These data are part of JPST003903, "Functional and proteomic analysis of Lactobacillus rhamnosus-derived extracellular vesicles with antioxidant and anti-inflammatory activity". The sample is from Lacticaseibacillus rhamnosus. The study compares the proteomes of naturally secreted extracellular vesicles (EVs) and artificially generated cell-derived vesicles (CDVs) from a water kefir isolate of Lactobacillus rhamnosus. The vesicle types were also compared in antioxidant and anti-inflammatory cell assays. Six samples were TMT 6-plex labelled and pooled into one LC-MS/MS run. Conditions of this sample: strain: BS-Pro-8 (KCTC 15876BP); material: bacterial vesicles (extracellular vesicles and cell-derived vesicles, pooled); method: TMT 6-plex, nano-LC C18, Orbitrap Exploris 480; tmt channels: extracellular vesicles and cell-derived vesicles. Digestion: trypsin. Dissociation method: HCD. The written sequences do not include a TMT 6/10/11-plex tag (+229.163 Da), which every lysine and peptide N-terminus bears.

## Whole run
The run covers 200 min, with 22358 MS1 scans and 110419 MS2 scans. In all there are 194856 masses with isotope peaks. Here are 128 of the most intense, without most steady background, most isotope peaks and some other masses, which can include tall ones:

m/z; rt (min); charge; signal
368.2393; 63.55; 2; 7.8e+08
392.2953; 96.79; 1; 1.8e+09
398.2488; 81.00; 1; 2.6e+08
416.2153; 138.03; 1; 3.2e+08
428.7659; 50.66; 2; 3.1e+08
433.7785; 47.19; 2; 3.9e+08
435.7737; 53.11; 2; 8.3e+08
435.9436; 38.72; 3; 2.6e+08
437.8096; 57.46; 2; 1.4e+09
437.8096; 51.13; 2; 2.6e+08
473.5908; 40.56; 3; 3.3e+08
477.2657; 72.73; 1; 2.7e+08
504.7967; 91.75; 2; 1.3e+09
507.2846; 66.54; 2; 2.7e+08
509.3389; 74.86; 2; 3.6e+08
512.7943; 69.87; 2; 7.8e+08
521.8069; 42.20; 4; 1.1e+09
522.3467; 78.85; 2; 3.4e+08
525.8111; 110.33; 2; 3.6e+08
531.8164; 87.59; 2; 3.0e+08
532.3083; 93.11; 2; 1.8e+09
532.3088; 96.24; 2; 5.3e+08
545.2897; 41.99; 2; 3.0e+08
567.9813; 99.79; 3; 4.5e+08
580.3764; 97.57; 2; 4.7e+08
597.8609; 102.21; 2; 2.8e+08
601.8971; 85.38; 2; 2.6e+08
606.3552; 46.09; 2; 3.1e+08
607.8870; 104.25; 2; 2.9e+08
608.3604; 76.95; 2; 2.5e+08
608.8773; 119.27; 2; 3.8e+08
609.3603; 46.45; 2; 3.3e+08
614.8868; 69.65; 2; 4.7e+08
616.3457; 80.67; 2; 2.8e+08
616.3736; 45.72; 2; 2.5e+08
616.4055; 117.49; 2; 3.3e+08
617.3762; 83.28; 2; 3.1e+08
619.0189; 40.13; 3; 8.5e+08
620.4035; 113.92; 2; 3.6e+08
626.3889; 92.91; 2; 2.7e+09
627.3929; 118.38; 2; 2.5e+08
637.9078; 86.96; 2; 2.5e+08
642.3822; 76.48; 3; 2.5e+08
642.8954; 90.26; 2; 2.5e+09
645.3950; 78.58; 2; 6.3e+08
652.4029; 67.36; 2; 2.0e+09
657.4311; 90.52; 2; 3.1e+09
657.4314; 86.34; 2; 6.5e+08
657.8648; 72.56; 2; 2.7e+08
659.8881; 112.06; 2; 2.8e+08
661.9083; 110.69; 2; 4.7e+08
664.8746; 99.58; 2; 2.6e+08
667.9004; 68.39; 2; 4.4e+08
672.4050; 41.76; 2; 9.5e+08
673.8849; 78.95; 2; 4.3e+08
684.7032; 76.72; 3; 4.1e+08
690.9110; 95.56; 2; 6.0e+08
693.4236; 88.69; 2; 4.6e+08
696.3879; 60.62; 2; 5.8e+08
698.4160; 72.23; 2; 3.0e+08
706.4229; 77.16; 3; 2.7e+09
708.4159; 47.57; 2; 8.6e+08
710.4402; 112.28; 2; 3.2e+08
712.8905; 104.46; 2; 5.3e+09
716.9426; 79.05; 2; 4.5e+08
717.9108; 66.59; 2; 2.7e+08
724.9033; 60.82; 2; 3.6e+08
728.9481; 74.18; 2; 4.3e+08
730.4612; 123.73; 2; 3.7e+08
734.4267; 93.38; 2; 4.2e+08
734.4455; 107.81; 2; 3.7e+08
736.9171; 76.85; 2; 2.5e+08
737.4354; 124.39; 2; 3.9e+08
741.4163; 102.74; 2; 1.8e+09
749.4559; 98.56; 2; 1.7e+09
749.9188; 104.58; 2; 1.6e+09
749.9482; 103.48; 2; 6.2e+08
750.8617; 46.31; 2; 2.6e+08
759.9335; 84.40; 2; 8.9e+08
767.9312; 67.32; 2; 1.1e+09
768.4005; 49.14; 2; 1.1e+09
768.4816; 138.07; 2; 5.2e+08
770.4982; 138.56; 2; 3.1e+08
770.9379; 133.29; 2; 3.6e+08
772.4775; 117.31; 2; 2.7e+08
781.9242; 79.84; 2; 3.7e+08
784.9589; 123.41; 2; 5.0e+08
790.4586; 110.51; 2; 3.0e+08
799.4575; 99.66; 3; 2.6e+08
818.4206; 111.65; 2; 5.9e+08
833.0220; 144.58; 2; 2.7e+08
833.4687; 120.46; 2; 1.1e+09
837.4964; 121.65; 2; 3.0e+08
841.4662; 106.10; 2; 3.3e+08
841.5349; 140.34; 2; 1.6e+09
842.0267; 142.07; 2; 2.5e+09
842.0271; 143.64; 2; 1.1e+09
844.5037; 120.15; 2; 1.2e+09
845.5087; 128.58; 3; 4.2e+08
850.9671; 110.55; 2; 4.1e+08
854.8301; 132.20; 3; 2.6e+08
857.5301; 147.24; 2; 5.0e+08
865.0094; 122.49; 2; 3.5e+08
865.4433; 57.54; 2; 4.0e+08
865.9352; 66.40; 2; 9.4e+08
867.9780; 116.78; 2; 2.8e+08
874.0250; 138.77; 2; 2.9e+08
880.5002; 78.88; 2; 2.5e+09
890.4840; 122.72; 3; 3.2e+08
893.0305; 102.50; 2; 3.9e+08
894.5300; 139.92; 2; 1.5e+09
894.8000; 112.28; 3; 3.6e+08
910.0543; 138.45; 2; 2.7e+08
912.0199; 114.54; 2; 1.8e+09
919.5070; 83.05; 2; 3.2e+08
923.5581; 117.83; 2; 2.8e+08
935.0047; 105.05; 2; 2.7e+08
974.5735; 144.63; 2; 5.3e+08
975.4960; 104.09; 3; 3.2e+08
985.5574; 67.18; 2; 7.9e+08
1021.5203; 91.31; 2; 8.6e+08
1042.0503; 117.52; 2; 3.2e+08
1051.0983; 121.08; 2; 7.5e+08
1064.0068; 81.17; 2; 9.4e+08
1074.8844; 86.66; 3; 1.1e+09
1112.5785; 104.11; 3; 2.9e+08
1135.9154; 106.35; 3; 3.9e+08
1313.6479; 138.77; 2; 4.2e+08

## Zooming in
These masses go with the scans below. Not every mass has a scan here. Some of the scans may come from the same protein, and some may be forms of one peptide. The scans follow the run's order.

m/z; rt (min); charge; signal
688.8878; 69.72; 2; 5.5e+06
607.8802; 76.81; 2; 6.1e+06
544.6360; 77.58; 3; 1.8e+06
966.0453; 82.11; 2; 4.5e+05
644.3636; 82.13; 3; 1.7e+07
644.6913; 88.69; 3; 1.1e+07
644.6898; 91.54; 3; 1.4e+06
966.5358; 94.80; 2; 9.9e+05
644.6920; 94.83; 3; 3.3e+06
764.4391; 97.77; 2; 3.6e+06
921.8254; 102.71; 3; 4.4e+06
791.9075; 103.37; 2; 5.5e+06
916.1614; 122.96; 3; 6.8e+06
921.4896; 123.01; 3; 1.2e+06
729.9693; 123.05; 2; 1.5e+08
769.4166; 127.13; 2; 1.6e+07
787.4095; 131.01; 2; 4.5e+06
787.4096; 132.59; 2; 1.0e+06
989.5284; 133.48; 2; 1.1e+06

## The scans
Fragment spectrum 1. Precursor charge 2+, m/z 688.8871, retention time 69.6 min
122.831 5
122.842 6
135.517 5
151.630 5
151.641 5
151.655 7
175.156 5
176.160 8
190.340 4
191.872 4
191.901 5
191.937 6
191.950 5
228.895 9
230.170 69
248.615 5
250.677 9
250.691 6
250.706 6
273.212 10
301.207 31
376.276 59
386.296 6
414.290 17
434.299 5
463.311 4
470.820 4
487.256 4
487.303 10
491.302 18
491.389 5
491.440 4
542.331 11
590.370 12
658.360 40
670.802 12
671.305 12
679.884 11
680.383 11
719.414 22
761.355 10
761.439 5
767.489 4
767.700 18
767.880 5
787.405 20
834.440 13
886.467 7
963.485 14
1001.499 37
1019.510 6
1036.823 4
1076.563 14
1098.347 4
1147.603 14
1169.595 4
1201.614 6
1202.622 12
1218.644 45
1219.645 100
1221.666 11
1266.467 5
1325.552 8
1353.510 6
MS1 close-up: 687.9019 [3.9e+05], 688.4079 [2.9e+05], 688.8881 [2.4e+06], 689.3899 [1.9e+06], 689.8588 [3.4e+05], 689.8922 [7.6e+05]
Peptide call: AIEDEVDK [99%]
Peaks accounted for: whole tag 230.170, a1 273.212, b1 301.207, y1 376.276, a2 386.296, b2 414.290, y2 491.302, y3 590.370, b4 658.360, p-H2O++ 679.884, p-H2O++ M+1 680.383, y4 719.414, b5 787.405, y5 834.440, b6 886.467, y6 963.485, b7 1001.499, y7 1076.563

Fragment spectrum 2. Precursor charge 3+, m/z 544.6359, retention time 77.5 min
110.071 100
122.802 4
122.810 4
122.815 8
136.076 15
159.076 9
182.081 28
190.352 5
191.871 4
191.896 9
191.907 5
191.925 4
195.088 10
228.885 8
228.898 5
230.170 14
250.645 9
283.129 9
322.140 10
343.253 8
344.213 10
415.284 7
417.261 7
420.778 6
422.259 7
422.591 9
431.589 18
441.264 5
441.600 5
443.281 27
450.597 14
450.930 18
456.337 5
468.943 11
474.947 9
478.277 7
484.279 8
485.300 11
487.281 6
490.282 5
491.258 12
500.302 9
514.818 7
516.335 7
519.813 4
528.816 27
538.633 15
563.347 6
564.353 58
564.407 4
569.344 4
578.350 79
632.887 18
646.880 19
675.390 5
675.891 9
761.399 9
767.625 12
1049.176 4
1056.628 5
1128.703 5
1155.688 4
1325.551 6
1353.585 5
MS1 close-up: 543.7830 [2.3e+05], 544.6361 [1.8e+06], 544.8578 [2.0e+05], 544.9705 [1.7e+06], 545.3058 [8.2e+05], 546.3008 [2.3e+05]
Peptide call: LIIRDESVHGTY [99%]
Peaks accounted for: imm(H) 110.071, imm(Y) 136.076, int. GT 159.076, y1 182.081, int. HG 195.088, whole tag 230.170, y2 283.129, y3-H2O 322.140, b1 343.253, b5++ 420.778, b2 456.337, b6++ 485.300, b7-H2O++ 519.813, b7++ 528.816, p-H2O+++ 538.633, b8-H2O++ 569.344, b8++ 578.350, b9++ 646.880, b10++ 675.390, b10++ M+1 675.891, b7 1056.628, b8 1155.688

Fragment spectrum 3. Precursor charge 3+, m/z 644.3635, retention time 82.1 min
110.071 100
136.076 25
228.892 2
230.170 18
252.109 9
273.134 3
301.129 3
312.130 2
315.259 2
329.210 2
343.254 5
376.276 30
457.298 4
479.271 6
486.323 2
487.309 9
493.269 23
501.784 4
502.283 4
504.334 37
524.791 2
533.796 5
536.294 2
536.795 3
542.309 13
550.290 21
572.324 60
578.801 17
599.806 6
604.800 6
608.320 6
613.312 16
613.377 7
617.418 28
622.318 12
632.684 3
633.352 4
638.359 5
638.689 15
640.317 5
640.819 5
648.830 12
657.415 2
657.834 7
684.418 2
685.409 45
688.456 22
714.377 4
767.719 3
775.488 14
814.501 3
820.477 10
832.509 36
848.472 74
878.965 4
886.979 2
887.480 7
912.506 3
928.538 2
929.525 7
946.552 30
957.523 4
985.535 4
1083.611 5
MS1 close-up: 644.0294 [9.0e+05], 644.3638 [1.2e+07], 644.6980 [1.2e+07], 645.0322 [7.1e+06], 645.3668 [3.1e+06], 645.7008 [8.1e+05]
Peptide call: INDIYHNGSALQK [99%]
Peaks accounted for: imm(H) 110.071, imm(Y) 136.076, whole tag 230.170, int. HN 252.109, int. YH-CO 273.134, int. YH 301.129, a1 315.259, b1 343.254, y1 376.276, b2 457.298, y2-H2O 486.323, y2-NH3 487.309, b6++ 493.269, y2 504.334, y8-NH3++ 533.796, y8++ 542.309, b7++ 550.290, b3 572.324, b8++ 578.801, b9-H2O++ 613.312, y3 617.418, b9++ 622.318, p-H2O+++ 638.359, p-NH3+++ 638.689, b10-H2O++ 648.830, a4 657.415, b10++ 657.834, b4 685.409, y4 688.456, b11++ 714.377, y5 775.488, y6-H2O 814.501, a5 820.477, y6 832.509, b5 848.472, y7-H2O 928.538, y7-NH3 929.525, y7 946.552, b6 985.535, y8 1083.611

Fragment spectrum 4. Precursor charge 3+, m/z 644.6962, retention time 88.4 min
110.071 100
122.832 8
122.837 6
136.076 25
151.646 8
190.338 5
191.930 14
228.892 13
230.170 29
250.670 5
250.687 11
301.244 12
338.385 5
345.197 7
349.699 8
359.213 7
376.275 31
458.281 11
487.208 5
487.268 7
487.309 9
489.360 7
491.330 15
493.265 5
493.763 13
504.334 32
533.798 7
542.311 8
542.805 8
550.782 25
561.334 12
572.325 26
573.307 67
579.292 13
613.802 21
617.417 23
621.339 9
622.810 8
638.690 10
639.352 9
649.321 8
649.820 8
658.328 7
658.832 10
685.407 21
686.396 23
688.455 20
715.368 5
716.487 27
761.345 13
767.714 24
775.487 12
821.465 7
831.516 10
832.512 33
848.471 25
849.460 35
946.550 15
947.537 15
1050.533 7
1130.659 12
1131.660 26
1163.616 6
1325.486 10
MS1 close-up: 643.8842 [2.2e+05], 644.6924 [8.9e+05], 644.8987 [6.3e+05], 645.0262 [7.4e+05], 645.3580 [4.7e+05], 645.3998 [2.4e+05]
Against scan 3, this peptide measures about 1.00 Da heavier. The peaks in common include that scan's y1, y2, y3, y4, y5, y6, y7 and y8++. Shifted by that mass, divided by the ion's charge: that scan's b4 to 686.396, b5 to 849.460, b6++ to 493.763, b7++ to 550.782, b8++ to 579.292.
Peptide call: IN(deam)DIYHNGSALQK [85%] or INDIYHN(deam)GSALQK [10%]
Too few site-determining ions to place the modification firmly.
Peaks accounted for, taking the likeliest candidate: imm(H) 110.071, imm(Y) 136.076, whole tag 230.170, y1 376.275, b2 458.281, y2-NH3 487.309, b6++ 493.763, y2 504.334, y8-NH3++ 533.798, y8++ 542.311, b7++ 550.782, b3 573.307, b8++ 579.292, b9-H2O++ 613.802, y3 617.417, b9++ 622.810, p-H2O+++ 638.690, b10-H2O++ 649.321, b10-NH3++ 649.820, b10++ 658.328, b10++ M+1 658.832, b4 686.396, y4 688.455, y5 775.487, a5 821.465, y6 832.512, b5 849.460, y7 946.550

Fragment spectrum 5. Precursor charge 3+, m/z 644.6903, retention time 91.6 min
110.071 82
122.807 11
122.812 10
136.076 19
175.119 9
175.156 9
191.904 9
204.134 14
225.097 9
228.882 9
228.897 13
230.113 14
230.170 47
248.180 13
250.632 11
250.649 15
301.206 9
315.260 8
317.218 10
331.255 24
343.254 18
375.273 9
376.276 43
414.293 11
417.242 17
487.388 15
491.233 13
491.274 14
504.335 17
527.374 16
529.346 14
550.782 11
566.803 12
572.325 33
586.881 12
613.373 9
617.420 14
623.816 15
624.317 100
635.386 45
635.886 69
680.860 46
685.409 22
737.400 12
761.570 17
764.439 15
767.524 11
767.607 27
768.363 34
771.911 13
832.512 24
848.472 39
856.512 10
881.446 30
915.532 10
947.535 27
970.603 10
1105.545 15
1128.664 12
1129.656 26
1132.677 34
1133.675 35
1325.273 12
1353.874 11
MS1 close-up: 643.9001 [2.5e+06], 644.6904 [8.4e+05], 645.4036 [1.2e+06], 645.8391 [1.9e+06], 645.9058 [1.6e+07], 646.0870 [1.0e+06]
The same precursor as scan 4, but 3 min later. A modification may sit on another residue here, which would move the fragments between the two sites. Shared peaks include that scan's b7++, y1, y2, y3 and y6.
Peptide call: INDIYHN(deam)GSALQK [99%]
Peaks accounted for: imm(H) 110.071, imm(Y) 136.076, whole tag 230.170, a1 315.260, b1 343.254, y1 376.276, y2 504.335, b7++ 550.782, b3 572.325, y3 617.420, b4 685.409, y6 832.512, b5 848.472, y7 947.535

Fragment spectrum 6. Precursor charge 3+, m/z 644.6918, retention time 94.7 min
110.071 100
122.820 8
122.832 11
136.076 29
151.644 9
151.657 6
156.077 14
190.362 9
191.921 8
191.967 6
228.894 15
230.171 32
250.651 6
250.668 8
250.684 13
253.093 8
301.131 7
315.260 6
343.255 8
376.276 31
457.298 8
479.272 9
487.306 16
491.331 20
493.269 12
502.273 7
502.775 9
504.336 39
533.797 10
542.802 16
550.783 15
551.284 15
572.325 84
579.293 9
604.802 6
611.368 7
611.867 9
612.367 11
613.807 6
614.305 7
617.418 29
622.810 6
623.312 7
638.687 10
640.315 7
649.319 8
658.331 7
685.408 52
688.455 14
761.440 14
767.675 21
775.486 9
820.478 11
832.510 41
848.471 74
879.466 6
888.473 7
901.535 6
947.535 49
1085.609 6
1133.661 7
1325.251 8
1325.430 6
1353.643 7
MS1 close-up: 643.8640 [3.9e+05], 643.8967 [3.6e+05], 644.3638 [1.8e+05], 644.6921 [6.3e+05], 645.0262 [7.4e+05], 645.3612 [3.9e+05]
Same precursor as scan 5, but 3 min later. Recurring here: that scan's b4, b5, b7++, y1, y2, y3, y6 and y7.
Peptide call: INDIYHN(deam)GSALQK [99%]
Peaks accounted for: imm(H) 110.071, imm(Y) 136.076, whole tag 230.171, int. HN(deam) 253.093, int. YH 301.131, a1 315.260, b1 343.255, y1 376.276, b2 457.298, y2-NH3 487.306, b6++ 493.269, y2 504.336, y8-H2O++ 533.797, y8++ 542.802, b7++ 550.783, b7++ M+1 551.284, b3 572.325, b8++ 579.293, b9-H2O++ 613.807, b9-H2O++ M+1 614.305, y3 617.418, b9++ 622.810, b9++ M+1 623.312, p-H2O+++ 638.687, b10-H2O++ 649.319, b10++ 658.331, b4 685.408, y4 688.455, y5 775.486, a5 820.478, y6 832.510, b5 848.471, y7 947.535

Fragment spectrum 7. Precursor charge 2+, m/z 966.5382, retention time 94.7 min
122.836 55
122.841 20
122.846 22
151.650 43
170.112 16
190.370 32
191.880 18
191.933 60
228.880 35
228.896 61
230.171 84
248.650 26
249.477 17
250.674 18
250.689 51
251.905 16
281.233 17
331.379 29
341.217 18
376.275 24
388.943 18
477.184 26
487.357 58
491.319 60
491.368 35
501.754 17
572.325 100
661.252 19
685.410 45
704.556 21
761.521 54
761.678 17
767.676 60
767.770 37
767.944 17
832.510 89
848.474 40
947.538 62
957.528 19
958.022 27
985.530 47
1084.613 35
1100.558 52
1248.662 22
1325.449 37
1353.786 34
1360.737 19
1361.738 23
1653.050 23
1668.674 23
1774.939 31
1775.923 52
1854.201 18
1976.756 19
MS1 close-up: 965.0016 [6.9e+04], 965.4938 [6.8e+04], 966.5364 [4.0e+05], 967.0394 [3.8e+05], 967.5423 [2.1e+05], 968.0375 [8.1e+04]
The same neutral mass as scan 6, in a different charge state and at about the same time. Shared peaks include scan 6's b3, b4, b5, y1, y6 and y7.
Peptide call: INDIYHN(deam)GSALQK [99%]
Peaks accounted for: whole tag 230.171, y1 376.275, b3 572.325, b4 685.410, y6 832.510, b5 848.474, y7 947.538, p-H2O++ 957.528, p-NH3++ 958.022, b6 985.530, b7 1100.558, y10 1360.737, y10 M+1 1361.738

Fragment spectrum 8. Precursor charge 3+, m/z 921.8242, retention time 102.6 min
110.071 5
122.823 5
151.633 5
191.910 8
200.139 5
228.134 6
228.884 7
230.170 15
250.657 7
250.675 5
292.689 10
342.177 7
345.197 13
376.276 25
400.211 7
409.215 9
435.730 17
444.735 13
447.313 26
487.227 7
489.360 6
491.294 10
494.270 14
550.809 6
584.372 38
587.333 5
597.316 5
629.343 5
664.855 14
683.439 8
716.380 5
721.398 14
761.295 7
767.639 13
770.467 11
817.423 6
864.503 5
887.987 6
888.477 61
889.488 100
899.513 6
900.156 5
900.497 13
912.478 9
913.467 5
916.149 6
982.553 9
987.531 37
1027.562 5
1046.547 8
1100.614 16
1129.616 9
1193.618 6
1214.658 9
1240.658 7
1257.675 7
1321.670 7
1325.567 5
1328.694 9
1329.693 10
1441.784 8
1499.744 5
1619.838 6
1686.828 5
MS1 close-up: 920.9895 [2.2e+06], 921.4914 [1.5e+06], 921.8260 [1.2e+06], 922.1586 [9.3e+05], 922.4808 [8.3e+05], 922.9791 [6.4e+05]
Peptide call: TQQETAVLNNIQFM(ox)ESVHAK selected as M+1 [99%]
Peaks accounted for: imm(H) 110.071, int. LN-CO 200.139, int. LN 228.134, whole tag 230.170, y3++ 292.689, int. LNN 342.177, y1 376.276, y2 447.313, y3 584.372, b3 587.333, y8++ 597.316, y4 683.439, b4 716.380, y5 770.467, b5 817.423, y6 899.513, p-CH4SO+++ 900.156, p-CH4SO+++ M+1 900.497, y7-CH4SO 982.553, b7 987.531, y7 1046.547, b8 1100.614, y8-CH4SO 1129.616, y8 1193.618, b9 1214.658, y9-CH4SO 1257.675, y9 1321.670, b10 1328.694, b10 M+1 1329.693, b11 1441.784

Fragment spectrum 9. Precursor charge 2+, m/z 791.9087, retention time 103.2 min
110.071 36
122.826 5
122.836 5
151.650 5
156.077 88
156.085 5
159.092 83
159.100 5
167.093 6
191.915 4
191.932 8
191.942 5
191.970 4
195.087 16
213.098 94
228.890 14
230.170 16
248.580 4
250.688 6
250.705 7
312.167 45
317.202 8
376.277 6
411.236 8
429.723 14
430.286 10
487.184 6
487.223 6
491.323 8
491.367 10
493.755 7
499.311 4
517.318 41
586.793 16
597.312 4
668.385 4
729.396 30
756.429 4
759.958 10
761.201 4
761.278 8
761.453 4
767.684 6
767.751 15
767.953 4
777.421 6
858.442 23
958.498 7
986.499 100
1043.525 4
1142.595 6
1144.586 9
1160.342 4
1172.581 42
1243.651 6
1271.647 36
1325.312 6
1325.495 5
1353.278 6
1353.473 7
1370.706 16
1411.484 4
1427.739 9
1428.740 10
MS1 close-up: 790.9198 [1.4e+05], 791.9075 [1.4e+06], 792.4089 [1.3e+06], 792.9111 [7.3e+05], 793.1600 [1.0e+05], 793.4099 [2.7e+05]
Peptide call: SLSPDEQWVVGH [99%]
Peaks accounted for: imm(H) 110.071, y1 156.077, imm(W) 159.092, y2-H2O 195.087, y2 213.098, whole tag 230.170, y3 312.167, b1 317.202, y4 411.236, b2 430.286, b3-H2O 499.311, b3 517.318, y5 597.312, b5 729.396, b6 858.442, a7 958.498, b7 986.499, a8 1144.586, b8 1172.581, a9 1243.651, b9 1271.647, b10 1370.706, b11 1427.739, b11 M+1 1428.740

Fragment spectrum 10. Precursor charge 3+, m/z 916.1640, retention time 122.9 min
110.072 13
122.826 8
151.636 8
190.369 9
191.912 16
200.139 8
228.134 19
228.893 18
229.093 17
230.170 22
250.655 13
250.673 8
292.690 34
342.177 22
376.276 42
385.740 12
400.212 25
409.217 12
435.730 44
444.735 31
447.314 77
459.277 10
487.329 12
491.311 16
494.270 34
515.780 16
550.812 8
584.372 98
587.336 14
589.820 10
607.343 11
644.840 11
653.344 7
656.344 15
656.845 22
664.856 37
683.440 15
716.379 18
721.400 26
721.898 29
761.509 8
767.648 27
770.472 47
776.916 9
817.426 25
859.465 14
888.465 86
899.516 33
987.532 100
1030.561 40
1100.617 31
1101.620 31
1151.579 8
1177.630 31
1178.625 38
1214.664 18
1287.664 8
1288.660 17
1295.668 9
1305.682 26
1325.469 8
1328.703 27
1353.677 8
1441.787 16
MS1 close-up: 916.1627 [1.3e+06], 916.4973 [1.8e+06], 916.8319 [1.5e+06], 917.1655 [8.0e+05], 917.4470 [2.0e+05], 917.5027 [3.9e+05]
Peptide call: TQQETAVLNNIQFMESVHAK [99%]
Peaks accounted for: imm(H) 110.072, int. LN-CO 200.139, int. LN 228.134, int. NN 229.093, whole tag 230.170, y3++ 292.690, int. LNN 342.177, y1 376.276, y5++ 385.740, y2 447.314, b2 459.277, y7++ 515.780, y3 584.372, b3 587.336, y9++ 653.344, y4 683.440, b4 716.379, y5 770.472, b5 817.426, b6 888.465, y6 899.516, b7 987.532, y7 1030.561, b8 1100.617, b8 M+1 1101.620, y8 1177.630, y8 M+1 1178.625, b9 1214.664, y9-H2O 1287.664, y9-NH3 1288.660, y9 1305.682, b10 1328.703, b11 1441.787

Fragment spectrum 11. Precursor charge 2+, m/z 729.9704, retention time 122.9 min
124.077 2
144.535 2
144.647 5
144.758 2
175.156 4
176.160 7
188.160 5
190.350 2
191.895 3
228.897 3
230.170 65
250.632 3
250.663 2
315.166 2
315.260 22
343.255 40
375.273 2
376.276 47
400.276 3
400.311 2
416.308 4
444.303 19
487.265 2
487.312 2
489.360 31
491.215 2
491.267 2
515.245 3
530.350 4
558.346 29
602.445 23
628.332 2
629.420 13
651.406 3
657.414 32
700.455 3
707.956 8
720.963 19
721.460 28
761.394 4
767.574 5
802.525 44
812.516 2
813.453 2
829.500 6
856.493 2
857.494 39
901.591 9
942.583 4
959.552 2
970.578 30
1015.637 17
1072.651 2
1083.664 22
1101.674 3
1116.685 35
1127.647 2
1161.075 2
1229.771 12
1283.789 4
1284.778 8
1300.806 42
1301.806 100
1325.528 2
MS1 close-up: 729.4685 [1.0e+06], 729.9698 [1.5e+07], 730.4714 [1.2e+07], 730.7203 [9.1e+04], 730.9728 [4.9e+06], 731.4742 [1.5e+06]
Peptide call: LTNVAEIIK [99%]
Peaks accounted for: whole tag 230.170, int. TNV 315.166, a1 315.260, b1 343.255, y1 376.276, a2 416.308, b2 444.303, y2 489.360, a3 530.350, b3 558.346, y3 602.445, a4 629.420, b4 657.414, p-H2O++ 720.963, p-NH3++ 721.460, y5 802.525, a6 829.500, b6 857.494, y6 901.591, a7 942.583, b7 970.578, y7 1015.637, b8 1083.664, y8 1116.685

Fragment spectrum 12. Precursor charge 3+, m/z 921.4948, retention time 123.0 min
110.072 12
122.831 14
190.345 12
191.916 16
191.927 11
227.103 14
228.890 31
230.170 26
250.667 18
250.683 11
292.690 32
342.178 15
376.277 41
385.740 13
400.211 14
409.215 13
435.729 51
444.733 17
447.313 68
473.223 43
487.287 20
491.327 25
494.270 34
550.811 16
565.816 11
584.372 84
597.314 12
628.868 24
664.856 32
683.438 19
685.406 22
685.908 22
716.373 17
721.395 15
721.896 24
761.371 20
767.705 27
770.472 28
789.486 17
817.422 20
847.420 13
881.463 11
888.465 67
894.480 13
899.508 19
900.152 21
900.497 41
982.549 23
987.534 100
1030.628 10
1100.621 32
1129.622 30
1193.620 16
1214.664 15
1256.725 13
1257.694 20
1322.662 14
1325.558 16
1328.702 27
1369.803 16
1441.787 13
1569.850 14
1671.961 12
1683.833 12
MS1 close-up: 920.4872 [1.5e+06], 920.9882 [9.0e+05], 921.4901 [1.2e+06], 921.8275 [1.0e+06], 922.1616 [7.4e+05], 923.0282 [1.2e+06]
Compared with scan 10, this peptide measures about 15.99 Da heavier. Shared peaks include scan 10's y1, y2, y3, y3++, y4, y5, y5++ and y6. Moved by the same mass: scan 10's y8 to 1193.620.
Peptide call: TQQETAVLNNIQFM(ox)ESVHAK [99%]
Peaks accounted for: imm(H) 110.072, whole tag 230.170, y3++ 292.690, int. LNN 342.178, y1 376.277, y5++ 385.740, y2 447.313, y3 584.372, y8++ 597.314, y4 683.438, b4 716.373, y5 770.472, b5 817.422, b6 888.465, y6 899.508, p-CH4SO+++ 900.152, y7-CH4SO 982.549, b7 987.534, b8 1100.621, y8-CH4SO 1129.622, y8 1193.620, b9 1214.664, b10 1328.702, b11 1441.787, b12 1569.850

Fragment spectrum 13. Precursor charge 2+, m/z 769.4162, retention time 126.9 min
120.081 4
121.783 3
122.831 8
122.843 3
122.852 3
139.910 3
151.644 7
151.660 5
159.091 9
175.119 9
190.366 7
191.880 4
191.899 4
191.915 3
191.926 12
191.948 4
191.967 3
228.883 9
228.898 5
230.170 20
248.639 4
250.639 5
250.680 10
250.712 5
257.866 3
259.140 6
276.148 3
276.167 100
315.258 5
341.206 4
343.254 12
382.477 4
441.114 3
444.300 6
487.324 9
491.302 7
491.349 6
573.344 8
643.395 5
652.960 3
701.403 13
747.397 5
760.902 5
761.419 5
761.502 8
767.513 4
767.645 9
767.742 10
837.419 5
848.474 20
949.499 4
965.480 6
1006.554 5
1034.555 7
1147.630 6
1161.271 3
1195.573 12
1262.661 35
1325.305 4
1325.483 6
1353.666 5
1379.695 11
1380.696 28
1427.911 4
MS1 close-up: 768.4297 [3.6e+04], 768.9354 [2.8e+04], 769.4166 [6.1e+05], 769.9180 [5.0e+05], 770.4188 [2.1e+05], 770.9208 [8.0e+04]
Peptide call: LTEQFWLDTR [99%]
Peaks accounted for: imm(F) 120.081, imm(W) 159.091, y1 175.119, whole tag 230.170, y2-NH3 259.140, y2 276.167, a1 315.258, b1 343.254, b2 444.300, b3 573.344, b4 701.403, p-NH3++ 760.902, y6 837.419, b5 848.474, y7 965.480, a6 1006.554, b6 1034.555, b7 1147.630, y9 1195.573, b8 1262.661

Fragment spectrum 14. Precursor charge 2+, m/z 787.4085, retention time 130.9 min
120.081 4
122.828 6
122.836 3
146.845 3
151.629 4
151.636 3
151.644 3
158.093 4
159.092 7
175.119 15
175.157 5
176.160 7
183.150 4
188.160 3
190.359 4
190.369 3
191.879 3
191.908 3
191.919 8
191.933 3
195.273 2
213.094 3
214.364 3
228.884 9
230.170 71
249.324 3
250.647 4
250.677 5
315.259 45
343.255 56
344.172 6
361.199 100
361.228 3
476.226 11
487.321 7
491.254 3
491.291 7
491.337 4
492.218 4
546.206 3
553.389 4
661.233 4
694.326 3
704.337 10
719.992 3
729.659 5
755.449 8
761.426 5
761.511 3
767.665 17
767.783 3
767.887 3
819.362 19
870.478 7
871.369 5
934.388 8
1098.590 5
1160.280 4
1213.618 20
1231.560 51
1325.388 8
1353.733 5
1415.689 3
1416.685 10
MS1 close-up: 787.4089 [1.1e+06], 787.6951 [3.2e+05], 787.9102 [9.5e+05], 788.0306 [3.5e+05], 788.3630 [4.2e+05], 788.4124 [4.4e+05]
Peptide call: IPLSN(deam)DLDDWR [99%]
Peaks accounted for: y1-NH3 158.093, imm(W) 159.092, y1 175.119, whole tag 230.170, a1 315.259, b1 343.255, y2-NH3 344.172, y2 361.199, y3 476.226, b3 553.389, y5 704.337, b5 755.449, y6 819.362, b6 870.478, y7 934.388, b8 1098.590, b9 1213.618, y10 1231.560

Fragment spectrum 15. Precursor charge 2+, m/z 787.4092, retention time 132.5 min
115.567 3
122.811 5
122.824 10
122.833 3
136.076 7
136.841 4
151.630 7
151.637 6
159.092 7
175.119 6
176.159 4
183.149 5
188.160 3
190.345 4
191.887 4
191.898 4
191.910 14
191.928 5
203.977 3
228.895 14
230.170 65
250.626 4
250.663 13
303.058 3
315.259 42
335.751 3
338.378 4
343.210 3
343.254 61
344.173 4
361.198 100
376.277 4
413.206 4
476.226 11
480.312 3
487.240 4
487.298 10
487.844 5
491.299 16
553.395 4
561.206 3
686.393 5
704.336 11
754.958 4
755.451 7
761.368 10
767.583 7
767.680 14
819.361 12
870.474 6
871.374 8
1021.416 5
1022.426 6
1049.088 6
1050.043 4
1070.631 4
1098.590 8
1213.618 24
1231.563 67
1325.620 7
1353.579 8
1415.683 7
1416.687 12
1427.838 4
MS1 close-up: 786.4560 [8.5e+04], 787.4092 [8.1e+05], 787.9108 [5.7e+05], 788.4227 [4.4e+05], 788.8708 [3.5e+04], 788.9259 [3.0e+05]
The same precursor as scan 14, but 2 min later. Recurring here: that scan's b8, b9, y1, y2, y3, y5, y6 and y10.
Peptide call: IPLSN(deam)DLDDWR [98%]
Peaks accounted for: imm(W) 159.092, y1 175.119, whole tag 230.170, a1 315.259, b1 343.254, y2-NH3 344.173, y2 361.198, int. PLSN(deam) 413.206, y3 476.226, b3 553.395, y5 704.336, b5 755.451, y6 819.361, b6 870.474, y8 1021.416, y8 M+1 1022.426, b8 1098.590, b9 1213.618, y10 1231.563

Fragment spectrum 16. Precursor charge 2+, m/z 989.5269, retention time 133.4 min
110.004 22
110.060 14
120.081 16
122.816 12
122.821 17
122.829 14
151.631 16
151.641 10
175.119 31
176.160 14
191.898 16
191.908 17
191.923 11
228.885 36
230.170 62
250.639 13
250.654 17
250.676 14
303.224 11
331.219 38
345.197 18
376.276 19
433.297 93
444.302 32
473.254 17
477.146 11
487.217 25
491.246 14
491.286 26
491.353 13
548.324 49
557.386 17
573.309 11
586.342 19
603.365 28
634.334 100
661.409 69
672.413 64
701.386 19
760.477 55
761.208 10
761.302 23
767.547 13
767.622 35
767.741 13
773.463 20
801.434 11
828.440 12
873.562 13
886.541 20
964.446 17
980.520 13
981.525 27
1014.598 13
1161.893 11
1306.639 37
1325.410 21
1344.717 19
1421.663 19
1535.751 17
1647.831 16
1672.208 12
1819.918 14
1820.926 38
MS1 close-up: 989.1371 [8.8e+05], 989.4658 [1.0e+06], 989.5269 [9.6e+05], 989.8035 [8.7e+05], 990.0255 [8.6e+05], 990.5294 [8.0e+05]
Peptide call: TLLDTLQSQDGMASLR [99%]
Peaks accounted for: y1 175.119, whole tag 230.170, a1 303.224, b1 331.219, b2 444.302, b3 557.386, y6 634.334, b4 672.413, b5 773.463, b6 886.541, y9 964.446, p-H2O++ 980.520, b7 1014.598, y12 1306.639, b10 1344.717, y13 1421.663, y15 1647.831

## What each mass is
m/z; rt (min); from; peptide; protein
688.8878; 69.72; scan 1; AIEDEVDK; Ribonucleoside-diphosphate reductase subunit beta (A0AAC9LWH2)
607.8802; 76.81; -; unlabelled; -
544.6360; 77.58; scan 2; LIIRDESVHGTY; Ribonucleoside-diphosphate reductase subunit beta (A0AAC9LWH2)
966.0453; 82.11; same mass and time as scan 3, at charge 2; INDIYHNGSALQK; Ribonucleoside-diphosphate reductase subunit beta (A0AAC9LWH2)
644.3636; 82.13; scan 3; INDIYHNGSALQK; Ribonucleoside-diphosphate reductase subunit beta (A0AAC9LWH2)
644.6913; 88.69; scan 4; IN(deam)DIYHNGSALQK (site uncertain); Ribonucleoside-diphosphate reductase subunit beta (A0AAC9LWH2)
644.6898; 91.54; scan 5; INDIYHN(deam)GSALQK; Ribonucleoside-diphosphate reductase subunit beta (A0AAC9LWH2)
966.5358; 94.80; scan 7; INDIYHN(deam)GSALQK; Ribonucleoside-diphosphate reductase subunit beta (A0AAC9LWH2)
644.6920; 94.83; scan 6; INDIYHN(deam)GSALQK; Ribonucleoside-diphosphate reductase subunit beta (A0AAC9LWH2)
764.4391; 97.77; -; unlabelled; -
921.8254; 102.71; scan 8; TQQETAVLNNIQFM(ox)ESVHAK selected as M+1; Ribonucleoside-diphosphate reductase subunit beta (A0AAC9LWH2)
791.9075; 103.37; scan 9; SLSPDEQWVVGH; Ribonucleoside-diphosphate reductase subunit beta (A0AAC9LWH2)
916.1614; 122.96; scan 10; TQQETAVLNNIQFMESVHAK; Ribonucleoside-diphosphate reductase subunit beta (A0AAC9LWH2)
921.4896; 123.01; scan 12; TQQETAVLNNIQFM(ox)ESVHAK; Ribonucleoside-diphosphate reductase subunit beta (A0AAC9LWH2)
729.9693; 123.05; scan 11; LTNVAEIIK; Ribonucleoside-diphosphate reductase subunit beta (A0AAC9LWH2)
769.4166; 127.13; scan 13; LTEQFWLDTR; Ribonucleoside-diphosphate reductase subunit beta (A0AAC9LWH2)
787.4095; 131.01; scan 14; IPLSN(deam)DLDDWR; Ribonucleoside-diphosphate reductase subunit beta (A0AAC9LWH2)
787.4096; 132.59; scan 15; IPLSN(deam)DLDDWR; Ribonucleoside-diphosphate reductase subunit beta (A0AAC9LWH2)
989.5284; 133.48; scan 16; TLLDTLQSQDGMASLR; Ribonucleoside-diphosphate reductase subunit beta (A0AAC9LWH2)

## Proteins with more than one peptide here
- Scans 1, 2, 3, 4, 5, 6, 7, 8, 9, 10, 11, 12, 13, 14, 15 and 16: 9 peptides of Ribonucleoside-diphosphate reductase subunit beta (BWR10_07075, A0AAC9LWH2). These scans cover residues 12-19, 25-57, 63-78, 83-102, 137-149 and 177-197 of its 326 residues.